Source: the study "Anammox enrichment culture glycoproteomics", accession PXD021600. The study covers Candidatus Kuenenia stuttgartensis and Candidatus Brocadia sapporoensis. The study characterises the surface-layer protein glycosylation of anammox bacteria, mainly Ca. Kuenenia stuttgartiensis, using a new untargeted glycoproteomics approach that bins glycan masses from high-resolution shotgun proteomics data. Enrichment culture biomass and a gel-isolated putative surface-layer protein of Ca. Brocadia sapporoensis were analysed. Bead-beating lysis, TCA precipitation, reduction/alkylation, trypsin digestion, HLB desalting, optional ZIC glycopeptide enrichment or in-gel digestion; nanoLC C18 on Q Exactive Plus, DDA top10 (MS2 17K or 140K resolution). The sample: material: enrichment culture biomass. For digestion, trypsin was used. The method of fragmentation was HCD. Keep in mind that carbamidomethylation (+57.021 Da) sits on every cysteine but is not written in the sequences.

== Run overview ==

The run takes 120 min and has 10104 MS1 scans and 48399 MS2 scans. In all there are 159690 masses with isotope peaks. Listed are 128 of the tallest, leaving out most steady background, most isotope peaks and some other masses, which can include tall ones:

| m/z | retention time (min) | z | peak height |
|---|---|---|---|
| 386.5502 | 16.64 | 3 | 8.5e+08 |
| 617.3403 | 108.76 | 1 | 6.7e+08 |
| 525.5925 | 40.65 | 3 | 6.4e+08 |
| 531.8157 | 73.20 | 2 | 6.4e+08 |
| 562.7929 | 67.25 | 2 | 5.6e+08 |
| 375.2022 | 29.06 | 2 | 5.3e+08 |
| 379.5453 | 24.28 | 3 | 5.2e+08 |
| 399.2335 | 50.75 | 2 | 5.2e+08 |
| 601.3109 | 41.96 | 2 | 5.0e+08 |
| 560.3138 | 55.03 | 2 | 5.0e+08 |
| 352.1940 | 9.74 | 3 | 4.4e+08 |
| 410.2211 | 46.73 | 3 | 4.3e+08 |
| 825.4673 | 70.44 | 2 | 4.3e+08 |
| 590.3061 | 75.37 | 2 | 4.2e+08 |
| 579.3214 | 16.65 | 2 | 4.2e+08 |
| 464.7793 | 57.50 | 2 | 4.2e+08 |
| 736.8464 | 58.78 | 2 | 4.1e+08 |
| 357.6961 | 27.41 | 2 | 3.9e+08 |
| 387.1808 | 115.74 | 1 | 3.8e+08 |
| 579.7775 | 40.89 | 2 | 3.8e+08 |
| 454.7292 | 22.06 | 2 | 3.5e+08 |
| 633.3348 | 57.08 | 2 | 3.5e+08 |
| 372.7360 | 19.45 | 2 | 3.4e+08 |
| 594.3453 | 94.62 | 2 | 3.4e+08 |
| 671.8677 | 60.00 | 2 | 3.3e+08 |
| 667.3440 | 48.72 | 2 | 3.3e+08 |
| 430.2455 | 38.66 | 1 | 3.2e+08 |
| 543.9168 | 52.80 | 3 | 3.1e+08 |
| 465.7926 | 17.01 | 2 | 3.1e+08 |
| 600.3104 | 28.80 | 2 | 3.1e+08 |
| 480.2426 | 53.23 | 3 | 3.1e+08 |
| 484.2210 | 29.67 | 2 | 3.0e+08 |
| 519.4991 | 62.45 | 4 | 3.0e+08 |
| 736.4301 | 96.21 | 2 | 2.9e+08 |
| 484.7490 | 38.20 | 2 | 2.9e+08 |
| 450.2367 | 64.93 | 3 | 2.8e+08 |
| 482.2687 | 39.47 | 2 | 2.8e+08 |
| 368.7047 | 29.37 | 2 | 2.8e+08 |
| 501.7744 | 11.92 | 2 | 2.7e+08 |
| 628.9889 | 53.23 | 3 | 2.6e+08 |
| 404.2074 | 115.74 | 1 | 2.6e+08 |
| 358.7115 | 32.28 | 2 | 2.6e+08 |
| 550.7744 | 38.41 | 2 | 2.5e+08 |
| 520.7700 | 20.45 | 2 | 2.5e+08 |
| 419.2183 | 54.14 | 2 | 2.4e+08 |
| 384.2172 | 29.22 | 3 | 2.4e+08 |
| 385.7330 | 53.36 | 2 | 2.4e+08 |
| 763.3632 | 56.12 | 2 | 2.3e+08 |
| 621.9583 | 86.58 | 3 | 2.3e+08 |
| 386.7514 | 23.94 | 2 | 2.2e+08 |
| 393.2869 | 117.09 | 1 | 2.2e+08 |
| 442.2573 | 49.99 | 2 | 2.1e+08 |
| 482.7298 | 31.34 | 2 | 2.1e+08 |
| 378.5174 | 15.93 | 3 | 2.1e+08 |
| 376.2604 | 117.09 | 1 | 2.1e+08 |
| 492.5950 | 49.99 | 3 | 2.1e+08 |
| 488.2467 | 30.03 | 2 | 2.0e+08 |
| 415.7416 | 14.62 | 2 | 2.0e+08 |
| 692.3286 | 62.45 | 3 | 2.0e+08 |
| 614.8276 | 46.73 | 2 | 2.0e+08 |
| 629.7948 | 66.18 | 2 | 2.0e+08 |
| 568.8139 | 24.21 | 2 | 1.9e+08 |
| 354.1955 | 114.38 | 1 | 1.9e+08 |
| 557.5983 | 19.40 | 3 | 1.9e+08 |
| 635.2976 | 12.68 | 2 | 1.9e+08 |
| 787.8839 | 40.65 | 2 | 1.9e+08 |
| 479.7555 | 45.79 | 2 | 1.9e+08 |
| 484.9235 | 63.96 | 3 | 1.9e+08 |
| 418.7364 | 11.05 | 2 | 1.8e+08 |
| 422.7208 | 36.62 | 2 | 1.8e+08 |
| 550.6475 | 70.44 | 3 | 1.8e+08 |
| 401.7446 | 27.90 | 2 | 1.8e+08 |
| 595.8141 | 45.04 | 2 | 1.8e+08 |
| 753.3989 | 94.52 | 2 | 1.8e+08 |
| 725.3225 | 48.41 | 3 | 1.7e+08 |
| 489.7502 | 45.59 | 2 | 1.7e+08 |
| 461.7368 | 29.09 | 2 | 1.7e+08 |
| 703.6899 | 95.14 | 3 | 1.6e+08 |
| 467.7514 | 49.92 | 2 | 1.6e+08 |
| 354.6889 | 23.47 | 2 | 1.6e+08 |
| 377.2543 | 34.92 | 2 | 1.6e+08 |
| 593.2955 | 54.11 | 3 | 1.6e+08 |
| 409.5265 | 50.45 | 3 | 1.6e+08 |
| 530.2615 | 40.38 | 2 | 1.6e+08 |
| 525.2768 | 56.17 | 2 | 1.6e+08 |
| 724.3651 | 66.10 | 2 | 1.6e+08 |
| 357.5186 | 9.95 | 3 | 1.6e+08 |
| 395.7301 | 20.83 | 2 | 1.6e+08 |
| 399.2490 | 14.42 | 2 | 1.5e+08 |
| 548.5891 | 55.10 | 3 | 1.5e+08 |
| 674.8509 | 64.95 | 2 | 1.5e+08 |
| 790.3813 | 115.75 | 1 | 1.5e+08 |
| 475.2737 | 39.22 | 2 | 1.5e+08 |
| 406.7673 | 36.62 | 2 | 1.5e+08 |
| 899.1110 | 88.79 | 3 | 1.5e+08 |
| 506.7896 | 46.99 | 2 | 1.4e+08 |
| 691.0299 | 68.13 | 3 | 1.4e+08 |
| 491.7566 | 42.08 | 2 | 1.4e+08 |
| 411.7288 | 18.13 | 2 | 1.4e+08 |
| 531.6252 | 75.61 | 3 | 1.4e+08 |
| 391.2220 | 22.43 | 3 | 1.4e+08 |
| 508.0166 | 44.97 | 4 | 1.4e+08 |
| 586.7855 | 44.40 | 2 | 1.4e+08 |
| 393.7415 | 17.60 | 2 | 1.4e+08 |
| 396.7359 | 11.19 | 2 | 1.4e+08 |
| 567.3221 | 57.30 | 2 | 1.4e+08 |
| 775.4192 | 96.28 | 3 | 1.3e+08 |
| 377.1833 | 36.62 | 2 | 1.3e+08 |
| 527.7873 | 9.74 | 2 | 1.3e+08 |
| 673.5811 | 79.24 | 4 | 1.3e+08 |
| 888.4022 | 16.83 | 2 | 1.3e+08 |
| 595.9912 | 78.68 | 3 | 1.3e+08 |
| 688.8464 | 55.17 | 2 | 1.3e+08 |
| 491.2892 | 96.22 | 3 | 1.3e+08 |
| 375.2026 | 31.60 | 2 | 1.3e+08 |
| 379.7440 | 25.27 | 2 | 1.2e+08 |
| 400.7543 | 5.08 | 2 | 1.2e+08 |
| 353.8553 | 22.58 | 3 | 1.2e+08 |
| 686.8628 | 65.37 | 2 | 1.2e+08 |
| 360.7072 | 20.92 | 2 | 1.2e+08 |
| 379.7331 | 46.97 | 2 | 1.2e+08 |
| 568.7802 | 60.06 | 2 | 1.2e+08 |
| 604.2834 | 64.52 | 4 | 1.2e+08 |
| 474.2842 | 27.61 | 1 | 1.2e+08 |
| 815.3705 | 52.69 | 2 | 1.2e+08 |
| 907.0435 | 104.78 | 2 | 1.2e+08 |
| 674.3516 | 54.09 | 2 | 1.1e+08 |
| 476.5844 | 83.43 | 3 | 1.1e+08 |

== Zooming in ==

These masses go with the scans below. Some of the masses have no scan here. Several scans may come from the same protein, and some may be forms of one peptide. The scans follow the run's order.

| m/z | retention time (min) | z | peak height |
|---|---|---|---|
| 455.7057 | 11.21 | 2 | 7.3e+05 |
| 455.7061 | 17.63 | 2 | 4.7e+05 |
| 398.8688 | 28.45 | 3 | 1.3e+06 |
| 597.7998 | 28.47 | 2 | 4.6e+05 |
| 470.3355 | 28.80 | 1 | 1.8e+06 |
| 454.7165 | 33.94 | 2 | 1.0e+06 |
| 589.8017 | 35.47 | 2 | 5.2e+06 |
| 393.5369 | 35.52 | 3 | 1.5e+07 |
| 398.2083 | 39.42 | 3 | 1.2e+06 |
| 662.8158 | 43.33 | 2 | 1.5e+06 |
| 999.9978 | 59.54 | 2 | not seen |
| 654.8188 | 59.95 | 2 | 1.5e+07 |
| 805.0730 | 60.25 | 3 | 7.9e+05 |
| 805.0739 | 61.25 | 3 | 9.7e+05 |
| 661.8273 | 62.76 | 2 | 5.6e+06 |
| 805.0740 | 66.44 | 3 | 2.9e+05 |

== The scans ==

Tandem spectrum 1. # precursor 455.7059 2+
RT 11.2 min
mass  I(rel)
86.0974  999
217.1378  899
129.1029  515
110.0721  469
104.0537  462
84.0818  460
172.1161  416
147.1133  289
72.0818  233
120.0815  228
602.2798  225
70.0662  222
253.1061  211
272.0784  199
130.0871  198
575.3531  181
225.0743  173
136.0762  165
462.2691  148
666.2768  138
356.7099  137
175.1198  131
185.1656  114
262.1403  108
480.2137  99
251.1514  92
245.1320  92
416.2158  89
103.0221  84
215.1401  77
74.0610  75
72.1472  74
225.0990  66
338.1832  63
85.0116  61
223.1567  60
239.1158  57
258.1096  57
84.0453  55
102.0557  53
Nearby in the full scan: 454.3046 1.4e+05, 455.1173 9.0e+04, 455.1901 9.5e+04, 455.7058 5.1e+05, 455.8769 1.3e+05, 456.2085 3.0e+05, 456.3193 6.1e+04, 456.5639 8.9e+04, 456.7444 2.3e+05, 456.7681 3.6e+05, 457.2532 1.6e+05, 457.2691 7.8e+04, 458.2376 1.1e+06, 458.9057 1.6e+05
Labelled peaks:
m/z 147.1133: y1 +K
m/z 262.1403: y2 +D
m/z 480.2137: y4 +AM[+15.9949]
m/z 666.2768: y6 +AD
m/z 245.1320: b2 +MI
m/z 129.1029: y1-H2O
m/z 130.0871: y1-NH3
m/z 416.2158: y4-CH4SO
m/z 602.2798: y6-CH4SO
m/z 217.1378: a2
m/z 258.1096: int ADA
m/z 84.0818: K-NH3 immonium
m/z 86.0974: L/I immonium
m/z 104.0537: M immonium
Peptide: MIADAM[+15.9949]DK
Reliability: 0.99

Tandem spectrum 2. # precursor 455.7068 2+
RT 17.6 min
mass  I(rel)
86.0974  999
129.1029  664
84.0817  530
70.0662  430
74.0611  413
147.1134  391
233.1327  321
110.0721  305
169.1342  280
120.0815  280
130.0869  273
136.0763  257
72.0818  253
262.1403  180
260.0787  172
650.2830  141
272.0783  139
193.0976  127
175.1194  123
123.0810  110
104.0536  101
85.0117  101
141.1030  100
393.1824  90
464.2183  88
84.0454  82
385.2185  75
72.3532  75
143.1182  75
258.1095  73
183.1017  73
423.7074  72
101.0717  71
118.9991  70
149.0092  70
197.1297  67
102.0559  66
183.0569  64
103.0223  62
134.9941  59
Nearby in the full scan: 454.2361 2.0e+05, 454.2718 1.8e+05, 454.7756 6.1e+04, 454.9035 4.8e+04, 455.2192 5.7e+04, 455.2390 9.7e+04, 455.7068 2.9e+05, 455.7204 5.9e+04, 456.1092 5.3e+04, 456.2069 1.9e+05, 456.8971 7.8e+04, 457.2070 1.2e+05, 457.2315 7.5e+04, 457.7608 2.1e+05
Labelled peaks:
m/z 147.1134: y1 +K
m/z 262.1403: y2 +D
m/z 393.1824: y3 +M
m/z 464.2183: y4 +A
m/z 650.2830: y6 +AD
m/z 129.1029: y1-H2O
m/z 130.0869: y1-NH3
m/z 197.1297: b2-CH4SO
m/z 233.1327: a2
m/z 423.7074: precursor-CH4SO 2+
m/z 258.1095: int ADA
m/z 84.0817: K-NH3 immonium
m/z 86.0974: L/I immonium
m/z 104.0536: M immonium
Peptide: M[+15.9949]IADAMDK
Reliability: 0.99

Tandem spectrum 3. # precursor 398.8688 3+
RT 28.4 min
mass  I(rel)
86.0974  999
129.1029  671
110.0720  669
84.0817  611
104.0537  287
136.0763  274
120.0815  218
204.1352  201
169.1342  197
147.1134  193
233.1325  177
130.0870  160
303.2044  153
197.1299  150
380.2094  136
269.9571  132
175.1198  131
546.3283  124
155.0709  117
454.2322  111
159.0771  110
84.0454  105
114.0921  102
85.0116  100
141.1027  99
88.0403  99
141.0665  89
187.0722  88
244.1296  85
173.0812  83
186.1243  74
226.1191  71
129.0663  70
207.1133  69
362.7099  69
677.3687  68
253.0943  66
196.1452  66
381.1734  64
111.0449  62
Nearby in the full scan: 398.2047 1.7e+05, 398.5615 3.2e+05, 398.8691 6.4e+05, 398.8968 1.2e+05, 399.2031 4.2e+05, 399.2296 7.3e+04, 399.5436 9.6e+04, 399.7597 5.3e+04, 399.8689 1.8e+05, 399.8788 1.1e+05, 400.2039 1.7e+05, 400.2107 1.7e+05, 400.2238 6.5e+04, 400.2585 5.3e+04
Relative to scan 2, this peptide measures about 284.19 Da heavier. Shared peaks include that scan's y1. Shifted by that mass: that scan's y2 to 546.3283 (y5 here), y3 to 677.3687 (y6 here).
Labelled peaks:
m/z 147.1134: y1 +K
m/z 204.1352: y2 +G
m/z 303.2044: y3 +V
m/z 546.3283: y5 +DK
m/z 677.3687: y6 +M
m/z 129.1029: y1-H2O
m/z 130.0870: y1-NH3
m/z 186.1243: y2-H2O
m/z 197.1299: b2-CH4SO
m/z 454.2322: b5-CH4SO
m/z 233.1325: a2
m/z 84.0817: K-NH3 immonium
m/z 86.0974: L/I immonium
m/z 88.0403: D immonium
m/z 104.0537: M immonium
Peptide: M[+15.9949]IADAMDKVGK
Reliability: 0.90
Other contenders: MIADAM[+15.9949]DKVGK [0.05]
The doubt is over which residue is modified.

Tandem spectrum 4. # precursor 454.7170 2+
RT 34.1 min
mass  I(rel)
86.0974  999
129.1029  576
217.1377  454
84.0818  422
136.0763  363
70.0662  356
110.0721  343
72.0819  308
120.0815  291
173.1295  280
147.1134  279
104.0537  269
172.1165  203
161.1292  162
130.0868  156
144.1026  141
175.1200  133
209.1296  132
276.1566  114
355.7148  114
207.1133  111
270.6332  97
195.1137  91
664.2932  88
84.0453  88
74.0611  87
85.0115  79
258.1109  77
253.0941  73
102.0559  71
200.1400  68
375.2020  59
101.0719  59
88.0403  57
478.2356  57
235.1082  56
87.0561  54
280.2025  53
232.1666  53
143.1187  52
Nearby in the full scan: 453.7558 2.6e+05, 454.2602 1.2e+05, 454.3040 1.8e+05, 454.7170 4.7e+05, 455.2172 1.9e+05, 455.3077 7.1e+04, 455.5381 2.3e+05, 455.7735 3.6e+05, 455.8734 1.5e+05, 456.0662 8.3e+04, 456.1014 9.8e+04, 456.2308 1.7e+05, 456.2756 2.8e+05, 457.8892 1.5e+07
Labelled peaks: none made
Peptide: no peptide assigned

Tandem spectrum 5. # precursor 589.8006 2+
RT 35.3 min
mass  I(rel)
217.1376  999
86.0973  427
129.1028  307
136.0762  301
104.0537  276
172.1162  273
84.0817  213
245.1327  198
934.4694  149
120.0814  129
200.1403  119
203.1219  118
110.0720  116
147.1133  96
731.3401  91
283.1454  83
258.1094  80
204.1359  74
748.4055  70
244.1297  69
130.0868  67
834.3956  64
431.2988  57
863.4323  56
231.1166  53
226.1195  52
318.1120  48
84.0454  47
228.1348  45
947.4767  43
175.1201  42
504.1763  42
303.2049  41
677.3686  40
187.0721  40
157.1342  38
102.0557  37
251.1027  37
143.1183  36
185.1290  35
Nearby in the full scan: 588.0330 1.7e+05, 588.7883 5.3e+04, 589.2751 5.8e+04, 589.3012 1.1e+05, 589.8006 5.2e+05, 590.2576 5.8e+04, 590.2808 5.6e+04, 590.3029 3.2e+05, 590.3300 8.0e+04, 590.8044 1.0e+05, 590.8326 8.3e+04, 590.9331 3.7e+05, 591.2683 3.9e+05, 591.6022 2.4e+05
Against scan 3, the neutral mass is about 16.00 Da lighter. The peaks in common include that scan's y1, y2, y3 and y6.
Labelled peaks:
m/z 147.1133: y1 +K
m/z 204.1359: y2 +G
m/z 303.2049: y3 +V
m/z 431.2988: y4 +K
m/z 677.3686: y6 +MD
m/z 748.4055: y7 +A
m/z 863.4323: y8 +D
m/z 934.4694: y9 +A
m/z 245.1327: b2 +MI
m/z 129.1028: y1-H2O
m/z 130.0868: y1-NH3
m/z 217.1376: a2
m/z 157.1342: int IA-CO
m/z 185.1290: int IA
m/z 187.0721: int AD
m/z 244.1297: int DK
m/z 258.1094: int ADA
m/z 318.1120: int DAM
m/z 84.0817: K-NH3 immonium
m/z 86.0973: L/I immonium
m/z 104.0537: M immonium
Peptide: MIADAMDKVGK
Reliability: 0.99

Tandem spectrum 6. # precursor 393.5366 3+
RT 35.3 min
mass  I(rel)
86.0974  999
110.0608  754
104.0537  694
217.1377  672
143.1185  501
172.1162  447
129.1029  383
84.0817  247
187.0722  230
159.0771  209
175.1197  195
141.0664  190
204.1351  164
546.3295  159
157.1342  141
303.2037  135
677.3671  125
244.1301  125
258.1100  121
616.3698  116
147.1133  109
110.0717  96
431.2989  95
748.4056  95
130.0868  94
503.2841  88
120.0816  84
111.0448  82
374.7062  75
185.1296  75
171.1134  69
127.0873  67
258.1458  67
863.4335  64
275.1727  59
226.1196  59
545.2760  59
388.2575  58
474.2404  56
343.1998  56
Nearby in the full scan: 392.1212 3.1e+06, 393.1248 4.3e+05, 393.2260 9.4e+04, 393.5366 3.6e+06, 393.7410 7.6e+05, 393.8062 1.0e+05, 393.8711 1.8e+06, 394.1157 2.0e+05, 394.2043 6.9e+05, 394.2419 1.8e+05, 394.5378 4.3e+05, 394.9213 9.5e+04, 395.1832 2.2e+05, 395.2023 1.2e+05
Same neutral mass as scan 5, in a different charge state and at about the same time. The peaks in common include scan 5's y1, y2, y3, y4, y6, y7 and y8.
Labelled peaks:
m/z 147.1133: y1 +K
m/z 204.1351: y2 +G
m/z 303.2037: y3 +V
m/z 431.2989: y4 +K
m/z 546.3295: y5 +D
m/z 677.3671: y6 +M
m/z 748.4056: y7 +A
m/z 374.7062: y7 2+
m/z 863.4335: y8 +D
m/z 129.1029: y1-H2O
m/z 130.0868: y1-NH3
m/z 217.1377: a2
m/z 157.1342: int IA-CO
m/z 159.0771: int AD-CO
m/z 185.1296: int IA
m/z 187.0722: int AD
m/z 244.1301: int DK
m/z 258.1100: int ADA
m/z 343.1998: int DKV
m/z 474.2404: int MDKV
m/z 84.0817: K-NH3 immonium
m/z 86.0974: L/I immonium
m/z 104.0537: M immonium
Peptide: MIADAMDKVGK
Reliability: 0.99

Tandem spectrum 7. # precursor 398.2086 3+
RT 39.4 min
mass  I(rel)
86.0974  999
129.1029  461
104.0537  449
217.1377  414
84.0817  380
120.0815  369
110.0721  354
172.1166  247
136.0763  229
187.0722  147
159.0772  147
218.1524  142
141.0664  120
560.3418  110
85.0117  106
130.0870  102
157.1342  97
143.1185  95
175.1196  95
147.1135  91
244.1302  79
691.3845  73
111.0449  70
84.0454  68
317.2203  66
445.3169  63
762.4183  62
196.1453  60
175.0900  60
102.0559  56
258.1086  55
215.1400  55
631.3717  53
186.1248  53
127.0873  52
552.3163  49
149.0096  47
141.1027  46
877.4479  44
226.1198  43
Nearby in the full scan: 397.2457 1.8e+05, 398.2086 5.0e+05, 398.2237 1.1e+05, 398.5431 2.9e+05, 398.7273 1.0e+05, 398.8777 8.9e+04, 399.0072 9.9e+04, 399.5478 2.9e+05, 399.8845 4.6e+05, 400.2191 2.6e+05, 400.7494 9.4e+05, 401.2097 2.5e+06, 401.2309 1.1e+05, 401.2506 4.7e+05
Labelled peaks: none made
Peptide: not identified

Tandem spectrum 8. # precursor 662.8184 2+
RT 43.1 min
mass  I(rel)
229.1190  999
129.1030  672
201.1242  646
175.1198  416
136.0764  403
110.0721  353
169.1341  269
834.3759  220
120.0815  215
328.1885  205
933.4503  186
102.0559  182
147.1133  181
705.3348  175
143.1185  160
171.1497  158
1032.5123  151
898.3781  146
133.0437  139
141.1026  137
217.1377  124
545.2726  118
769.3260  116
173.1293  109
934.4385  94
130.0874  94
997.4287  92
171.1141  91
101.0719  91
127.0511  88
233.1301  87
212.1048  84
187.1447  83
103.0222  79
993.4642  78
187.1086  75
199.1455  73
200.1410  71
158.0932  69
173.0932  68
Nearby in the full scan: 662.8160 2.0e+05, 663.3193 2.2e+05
Labelled peaks:
m/z 175.1198: y1 +R
m/z 769.3260: y6
m/z 898.3781: y7 +E
m/z 229.1190: b2 +VE
m/z 328.1885: b3 +V
m/z 158.0932: y1-NH3
m/z 705.3348: y6-CH4SO
m/z 834.3759: y7-CH4SO
m/z 933.4503: y8-CH4SO
m/z 1032.5123: y9-CH4SO
m/z 201.1242: a2
m/z 101.0719: Q immonium
m/z 102.0559: E immonium
m/z 120.0815: F immonium
Peptide: VEVVEGM[+15.9949]QFDR
Reliability: 0.99

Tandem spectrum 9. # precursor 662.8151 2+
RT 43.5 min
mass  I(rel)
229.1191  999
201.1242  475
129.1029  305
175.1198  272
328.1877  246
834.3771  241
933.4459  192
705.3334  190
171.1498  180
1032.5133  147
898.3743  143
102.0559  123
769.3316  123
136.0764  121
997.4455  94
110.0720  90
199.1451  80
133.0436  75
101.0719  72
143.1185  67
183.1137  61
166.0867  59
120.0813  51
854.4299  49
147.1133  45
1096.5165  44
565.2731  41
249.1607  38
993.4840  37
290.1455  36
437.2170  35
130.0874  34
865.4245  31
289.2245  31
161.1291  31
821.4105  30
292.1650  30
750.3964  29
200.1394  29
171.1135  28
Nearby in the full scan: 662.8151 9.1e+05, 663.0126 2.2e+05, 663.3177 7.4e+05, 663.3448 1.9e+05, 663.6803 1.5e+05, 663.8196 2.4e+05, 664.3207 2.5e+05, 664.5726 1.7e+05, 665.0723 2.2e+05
The same precursor as scan 8 and at about the same time. Shared peaks include that scan's b2, b3, y1, y6 and y7.
Labelled peaks:
m/z 175.1198: y1 +R
m/z 290.1455: y2 +D
m/z 437.2170: y3 +F
m/z 565.2731: y4 +Q
m/z 769.3316: y6 +GM[+15.9949]
m/z 898.3743: y7 +E
m/z 997.4455: y8 +V
m/z 1096.5165: y9 +V
m/z 229.1191: b2 +VE
m/z 328.1877: b3 +V
m/z 705.3334: y6-CH4SO
m/z 834.3771: y7-CH4SO
m/z 933.4459: y8-CH4SO
m/z 1032.5133: y9-CH4SO
m/z 201.1242: a2
m/z 171.1498: int VV-CO
m/z 199.1451: int VV
m/z 101.0719: Q immonium
m/z 102.0559: E immonium
m/z 120.0813: F immonium
Peptide: VEVVEGM[+15.9949]QFDR
Reliability: 0.99

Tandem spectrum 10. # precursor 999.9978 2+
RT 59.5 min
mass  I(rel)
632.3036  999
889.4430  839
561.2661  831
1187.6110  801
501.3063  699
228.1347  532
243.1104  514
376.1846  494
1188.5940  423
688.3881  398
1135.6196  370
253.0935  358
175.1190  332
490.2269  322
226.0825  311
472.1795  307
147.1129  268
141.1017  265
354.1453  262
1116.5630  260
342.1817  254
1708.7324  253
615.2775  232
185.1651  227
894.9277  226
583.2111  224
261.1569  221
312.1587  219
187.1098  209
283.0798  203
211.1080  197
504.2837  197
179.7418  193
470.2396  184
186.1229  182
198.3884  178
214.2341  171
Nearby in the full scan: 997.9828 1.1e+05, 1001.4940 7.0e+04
Labelled peaks:
m/z 147.1129: y1 +K
m/z 376.1846: y3 +ND
m/z 490.2269: y4 +N
m/z 561.2661: y5 +A
m/z 632.3036: y6 +A
m/z 889.4430: y9 +GSI
m/z 1116.5630: y11 +NI
m/z 1187.6110: y12 +A
m/z 228.1347: b2 +VQ
m/z 342.1817: b3 +N
m/z 470.2396: b4 +Q
m/z 615.2775: y6-NH3
m/z 211.1080: b2-NH3
m/z 243.1104: int QN
m/z 472.1795: int NQND
Peptide: VQNQNDIANIGSIAANNDK
Reliability: 0.99

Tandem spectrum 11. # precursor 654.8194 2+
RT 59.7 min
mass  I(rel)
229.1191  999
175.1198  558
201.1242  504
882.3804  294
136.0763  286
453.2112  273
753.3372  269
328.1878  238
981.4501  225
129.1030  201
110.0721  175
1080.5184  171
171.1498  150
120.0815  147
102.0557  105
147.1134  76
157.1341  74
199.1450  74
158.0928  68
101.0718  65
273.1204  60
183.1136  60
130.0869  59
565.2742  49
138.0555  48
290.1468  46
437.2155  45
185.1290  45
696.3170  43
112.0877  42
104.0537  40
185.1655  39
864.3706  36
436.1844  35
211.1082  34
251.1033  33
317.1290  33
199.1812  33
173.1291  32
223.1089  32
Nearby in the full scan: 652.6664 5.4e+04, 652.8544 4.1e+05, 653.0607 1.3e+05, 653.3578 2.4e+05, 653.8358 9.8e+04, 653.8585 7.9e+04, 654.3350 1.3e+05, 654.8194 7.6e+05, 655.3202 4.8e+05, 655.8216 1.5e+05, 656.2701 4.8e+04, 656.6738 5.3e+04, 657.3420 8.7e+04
Relative to scan 9, the neutral mass is about 15.99 Da lighter. Shared peaks include that scan's b2, b3, y1, y2, y3 and y4. Moved by the same mass: scan 9's y6 to 753.3372, y7 to 882.3804, y8 to 981.4501, y9 to 1080.5184.
Labelled peaks:
m/z 175.1198: y1 +R
m/z 290.1468: y2 +D
m/z 437.2155: y3 +F
m/z 565.2742: y4 +Q
m/z 696.3170: y5 +M
m/z 753.3372: y6 +G
m/z 882.3804: y7 +E
m/z 981.4501: y8 +V
m/z 1080.5184: y9 +V
m/z 229.1191: b2 +VE
m/z 328.1878: b3 +V
m/z 158.0928: y1-NH3
m/z 273.1204: y2-NH3
m/z 864.3706: y7-H2O
m/z 211.1082: b2-H2O
m/z 201.1242: a2
m/z 171.1498: int VV-CO
m/z 199.1450: int VV
m/z 317.1290: int GMQ
m/z 101.0718: Q immonium
m/z 102.0557: E immonium
m/z 104.0537: M immonium
m/z 112.0877: R-NH3 immonium
m/z 120.0815: F immonium
Peptide: VEVVEGMQFDR
Reliability: 0.99

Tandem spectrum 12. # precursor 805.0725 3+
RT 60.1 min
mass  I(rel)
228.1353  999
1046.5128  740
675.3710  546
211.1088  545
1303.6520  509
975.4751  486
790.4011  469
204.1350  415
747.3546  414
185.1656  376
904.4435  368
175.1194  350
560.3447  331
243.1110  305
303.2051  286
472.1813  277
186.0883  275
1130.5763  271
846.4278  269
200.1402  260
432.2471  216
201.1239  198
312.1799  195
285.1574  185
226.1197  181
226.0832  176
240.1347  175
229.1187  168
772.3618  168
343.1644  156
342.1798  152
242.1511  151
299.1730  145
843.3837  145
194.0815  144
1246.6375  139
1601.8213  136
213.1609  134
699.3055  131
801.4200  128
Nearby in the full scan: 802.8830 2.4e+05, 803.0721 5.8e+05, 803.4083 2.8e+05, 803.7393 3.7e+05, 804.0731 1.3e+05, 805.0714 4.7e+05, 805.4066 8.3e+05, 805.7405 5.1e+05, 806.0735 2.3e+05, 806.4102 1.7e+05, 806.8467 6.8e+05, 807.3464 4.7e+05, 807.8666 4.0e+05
Relative to scan 10, this peptide measures about 414.21 Da heavier. The peaks in common include that scan's b2 and b3. Shifted by that mass: that scan's y3 to 790.4011 (y7 here), y4 to 904.4435 (y8 here), y5 to 975.4751 (y9 here), y6 to 1046.5128 (y10 here), y9 to 1303.6520 (y13 here).
Labelled peaks:
m/z 204.1350: y2 +GK
m/z 303.2051: y3 +V
m/z 432.2471: y4 +E
m/z 560.3447: y5 +K
m/z 675.3710: y6 +D
m/z 790.4011: y7 +N[+0.9840]
m/z 904.4435: y8 +N
m/z 975.4751: y9 +A
m/z 1046.5128: y10 +A
m/z 1246.6375: y12 +SI
m/z 1303.6520: y13 +G
m/z 1601.8213: y16 +ANI
m/z 801.4200: y16 2+
m/z 228.1353: b2 +VQ
m/z 342.1798: b3 +N
m/z 699.3055: b6 +QND
m/z 211.1088: b2-NH3
m/z 200.1402: a2
m/z 186.0883: int AN
m/z 201.1239: int SI
m/z 229.1187: int DI
m/z 243.1110: int QN
m/z 285.1574: int NIG
m/z 299.1730: int IAN
m/z 343.1644: int NDI
m/z 472.1813: int NQND
Peptide: VQNQNDIANIGSIAANN[+0.9840]DKEVGK
Reliability: 0.95

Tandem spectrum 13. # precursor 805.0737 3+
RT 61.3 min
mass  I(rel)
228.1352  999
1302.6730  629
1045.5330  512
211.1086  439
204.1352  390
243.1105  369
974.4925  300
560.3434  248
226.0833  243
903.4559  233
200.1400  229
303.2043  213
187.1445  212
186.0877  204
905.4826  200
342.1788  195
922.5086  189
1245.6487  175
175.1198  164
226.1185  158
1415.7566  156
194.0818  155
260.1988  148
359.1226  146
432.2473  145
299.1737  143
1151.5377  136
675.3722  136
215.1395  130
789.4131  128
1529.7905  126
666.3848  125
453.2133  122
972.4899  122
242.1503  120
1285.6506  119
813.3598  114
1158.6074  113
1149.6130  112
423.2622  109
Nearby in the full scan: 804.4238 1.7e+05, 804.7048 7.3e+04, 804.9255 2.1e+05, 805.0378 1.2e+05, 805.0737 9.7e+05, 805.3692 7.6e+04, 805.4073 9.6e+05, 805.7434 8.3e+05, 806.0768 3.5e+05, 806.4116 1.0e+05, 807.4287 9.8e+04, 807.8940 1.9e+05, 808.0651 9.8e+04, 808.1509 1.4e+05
The same precursor as scan 12. A modification may sit on another residue here, which would move the fragments between the two sites. Shared peaks include scan 12's b2, b3, y2, y3, y4, y5 and y6.
Labelled peaks:
m/z 204.1352: y2 +GK
m/z 303.2043: y3 +V
m/z 432.2473: y4 +E
m/z 560.3434: y5 +K
m/z 675.3722: y6 +D
m/z 789.4131: y7 +N
m/z 903.4559: y8 +N
m/z 974.4925: y9 +A
m/z 1045.5330: y10 +A
m/z 1158.6074: y11 +I
m/z 1245.6487: y12 +S
m/z 1302.6730: y13 +G
m/z 1415.7566: y14 +I
m/z 1529.7905: y15 +N
m/z 972.4899: y19 2+
m/z 228.1352: b2 +VQ
m/z 342.1788: b3 +N
m/z 1285.6506: y13-NH3
m/z 211.1086: b2-NH3
m/z 453.2133: b4-NH3
m/z 1151.5377: b11-NH3
m/z 200.1400: a2
m/z 186.0877: int AN
m/z 243.1105: int QN
m/z 299.1737: int IAN
m/z 359.1226: int QN[+0.9840]D
Peptide: VQNQN[+0.9840]DIANIGSIAANNDKEVGK
Reliability: 0.75
Other contenders: VQNQNDIAN[+0.9840]IGSIAANNDKEVGK [0.15]
The doubt is over which residue is modified.

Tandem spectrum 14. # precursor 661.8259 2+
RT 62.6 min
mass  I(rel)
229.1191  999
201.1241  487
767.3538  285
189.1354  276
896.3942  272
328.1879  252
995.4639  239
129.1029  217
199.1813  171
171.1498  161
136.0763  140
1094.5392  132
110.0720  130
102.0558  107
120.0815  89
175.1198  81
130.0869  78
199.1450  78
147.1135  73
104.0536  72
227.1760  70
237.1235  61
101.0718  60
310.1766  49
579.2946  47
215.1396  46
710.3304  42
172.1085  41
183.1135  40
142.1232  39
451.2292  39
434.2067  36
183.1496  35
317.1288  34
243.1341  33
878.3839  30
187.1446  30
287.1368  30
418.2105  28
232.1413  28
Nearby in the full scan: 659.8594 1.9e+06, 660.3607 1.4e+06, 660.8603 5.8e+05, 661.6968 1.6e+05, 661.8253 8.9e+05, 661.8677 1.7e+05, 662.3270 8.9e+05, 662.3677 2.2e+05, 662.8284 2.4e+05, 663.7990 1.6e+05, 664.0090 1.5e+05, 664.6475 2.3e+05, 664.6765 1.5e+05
Relative to scan 11, the neutral mass is about 14.01 Da heavier. Recurring here: that scan's b2 and b3. Moved by the same mass: scan 11's y1 to 189.1354, y3 to 451.2292, y4 to 579.2946, y5 to 710.3304, y6 to 767.3538.
Labelled peaks:
m/z 189.1354: y1 +R[+14.0157]
m/z 451.2292: y3 +FD
m/z 579.2946: y4 +Q
m/z 710.3304: y5 +M
m/z 767.3538: y6 +G
m/z 896.3942: y7 +E
m/z 995.4639: y8 +V
m/z 1094.5392: y9 +V
m/z 229.1191: b2 +VE
m/z 328.1879: b3 +V
m/z 172.1085: y1-NH3
m/z 287.1368: y2-NH3
m/z 434.2067: y3-NH3
m/z 878.3839: y7-H2O
m/z 310.1766: b3-H2O
m/z 201.1241: a2
m/z 171.1498: int VV-CO
m/z 199.1450: int VV
m/z 317.1288: int GMQ
m/z 101.0718: Q immonium
m/z 102.0558: E immonium
m/z 104.0536: M immonium
m/z 120.0815: F immonium
Peptide: VEVVEGMQFDR[+14.0157]
Reliability: 0.75
Other contenders: VEVVEGMQFD[+14.0157]R [0.15]
The doubt is over which residue is modified.

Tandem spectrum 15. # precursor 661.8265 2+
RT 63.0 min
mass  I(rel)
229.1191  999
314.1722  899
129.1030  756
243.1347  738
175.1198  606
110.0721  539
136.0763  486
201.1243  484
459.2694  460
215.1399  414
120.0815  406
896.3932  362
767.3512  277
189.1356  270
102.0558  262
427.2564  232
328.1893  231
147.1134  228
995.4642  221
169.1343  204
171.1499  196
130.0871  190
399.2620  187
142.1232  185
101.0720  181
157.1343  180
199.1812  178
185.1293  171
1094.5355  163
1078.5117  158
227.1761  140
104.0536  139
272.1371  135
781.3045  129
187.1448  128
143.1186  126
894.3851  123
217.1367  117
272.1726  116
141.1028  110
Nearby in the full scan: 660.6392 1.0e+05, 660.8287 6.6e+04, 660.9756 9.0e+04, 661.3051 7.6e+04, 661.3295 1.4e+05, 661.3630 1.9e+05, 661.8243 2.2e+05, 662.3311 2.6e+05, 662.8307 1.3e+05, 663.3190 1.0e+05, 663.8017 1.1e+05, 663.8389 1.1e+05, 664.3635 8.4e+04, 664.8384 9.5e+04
Labelled peaks: none made
Peptide: no confident match

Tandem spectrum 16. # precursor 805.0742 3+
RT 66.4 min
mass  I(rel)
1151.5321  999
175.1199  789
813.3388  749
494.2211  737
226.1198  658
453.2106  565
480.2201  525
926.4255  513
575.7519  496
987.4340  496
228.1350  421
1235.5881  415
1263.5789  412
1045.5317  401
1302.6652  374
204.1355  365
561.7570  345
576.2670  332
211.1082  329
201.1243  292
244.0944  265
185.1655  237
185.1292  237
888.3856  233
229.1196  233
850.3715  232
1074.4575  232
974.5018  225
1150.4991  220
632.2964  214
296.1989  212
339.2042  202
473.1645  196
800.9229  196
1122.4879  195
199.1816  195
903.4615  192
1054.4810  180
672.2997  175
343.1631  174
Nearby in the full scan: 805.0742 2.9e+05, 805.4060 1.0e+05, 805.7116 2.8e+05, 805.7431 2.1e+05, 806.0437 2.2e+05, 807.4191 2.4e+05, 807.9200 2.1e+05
Labelled peaks:
m/z 204.1355: y2 +GK
m/z 903.4615: y8
m/z 974.5018: y9 +A
m/z 1045.5317: y10 +A
m/z 1302.6652: y13 +GSI
m/z 800.9229: y16 2+ +ANI
m/z 228.1350: b2 +VQ
m/z 343.1631: b3 +N[+0.9840]
m/z 211.1082: b2-NH3
m/z 453.2106: b4-H2O
m/z 1151.5321: b11-NH3
m/z 473.1645: int N[+0.9840]QND
Peptide: VQN[+0.9840]QNDIANIGSIAANNDKEVGK
Reliability: 0.70
Other contenders: VQNQN[+0.9840]DIANIGSIAANNDKEVGK [0.15]
The doubt is over which residue is modified.

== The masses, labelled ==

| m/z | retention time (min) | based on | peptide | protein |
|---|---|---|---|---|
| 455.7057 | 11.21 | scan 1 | MIADAM[+15.9949]DK | Chaperonin GroEL (A0A2C9CFG1) |
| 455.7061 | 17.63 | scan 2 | M[+15.9949]IADAMDK | Chaperonin GroEL (A0A2C9CFG1) |
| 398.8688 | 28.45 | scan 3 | M[+15.9949]IADAMDKVGK (site uncertain) | Chaperonin GroEL (A0A2C9CFG1) |
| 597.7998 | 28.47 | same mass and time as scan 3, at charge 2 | M[+15.9949]IADAMDKVGK (site uncertain) | Chaperonin GroEL (A0A2C9CFG1) |
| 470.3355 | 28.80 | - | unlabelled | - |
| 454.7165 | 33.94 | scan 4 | unlabelled | - |
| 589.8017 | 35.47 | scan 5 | MIADAMDKVGK | Chaperonin GroEL (A0A2C9CFG1) |
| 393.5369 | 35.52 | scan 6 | MIADAMDKVGK | Chaperonin GroEL (A0A2C9CFG1) |
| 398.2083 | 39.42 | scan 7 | unlabelled | - |
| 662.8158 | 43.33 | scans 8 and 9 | VEVVEGM[+15.9949]QFDR | Chaperonin GroEL (A0A2C9CFG1) |
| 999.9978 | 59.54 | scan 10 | VQNQNDIANIGSIAANNDK | Chaperonin GroEL (A0A2C9CFG1) |
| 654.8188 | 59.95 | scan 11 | VEVVEGMQFDR | Chaperonin GroEL (A0A2C9CFG1) |
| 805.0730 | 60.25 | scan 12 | VQNQNDIANIGSIAANN[+0.9840]DKEVGK | Chaperonin GroEL (A0A2C9CFG1) |
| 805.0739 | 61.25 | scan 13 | VQNQN[+0.9840]DIANIGSIAANNDKEVGK (site uncertain) | Chaperonin GroEL (A0A2C9CFG1) |
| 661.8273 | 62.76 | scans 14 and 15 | VEVVEGMQFDR[+14.0157] (site uncertain) | Chaperonin GroEL (A0A2C9CFG1) |
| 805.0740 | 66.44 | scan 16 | VQN[+0.9840]QNDIANIGSIAANNDKEVGK (site uncertain) | Chaperonin GroEL (A0A2C9CFG1) |

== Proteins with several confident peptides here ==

- Scans 1, 2, 3, 5, 6, 8, 9, 10, 11, 12, 13, 14 and 16: 5 peptides of Chaperonin GroEL (groEL_3, A0A2C9CFG1, Kuenenia stuttgartiensis). These scans cover residues 137-170 and 186-196 of its 556 residues.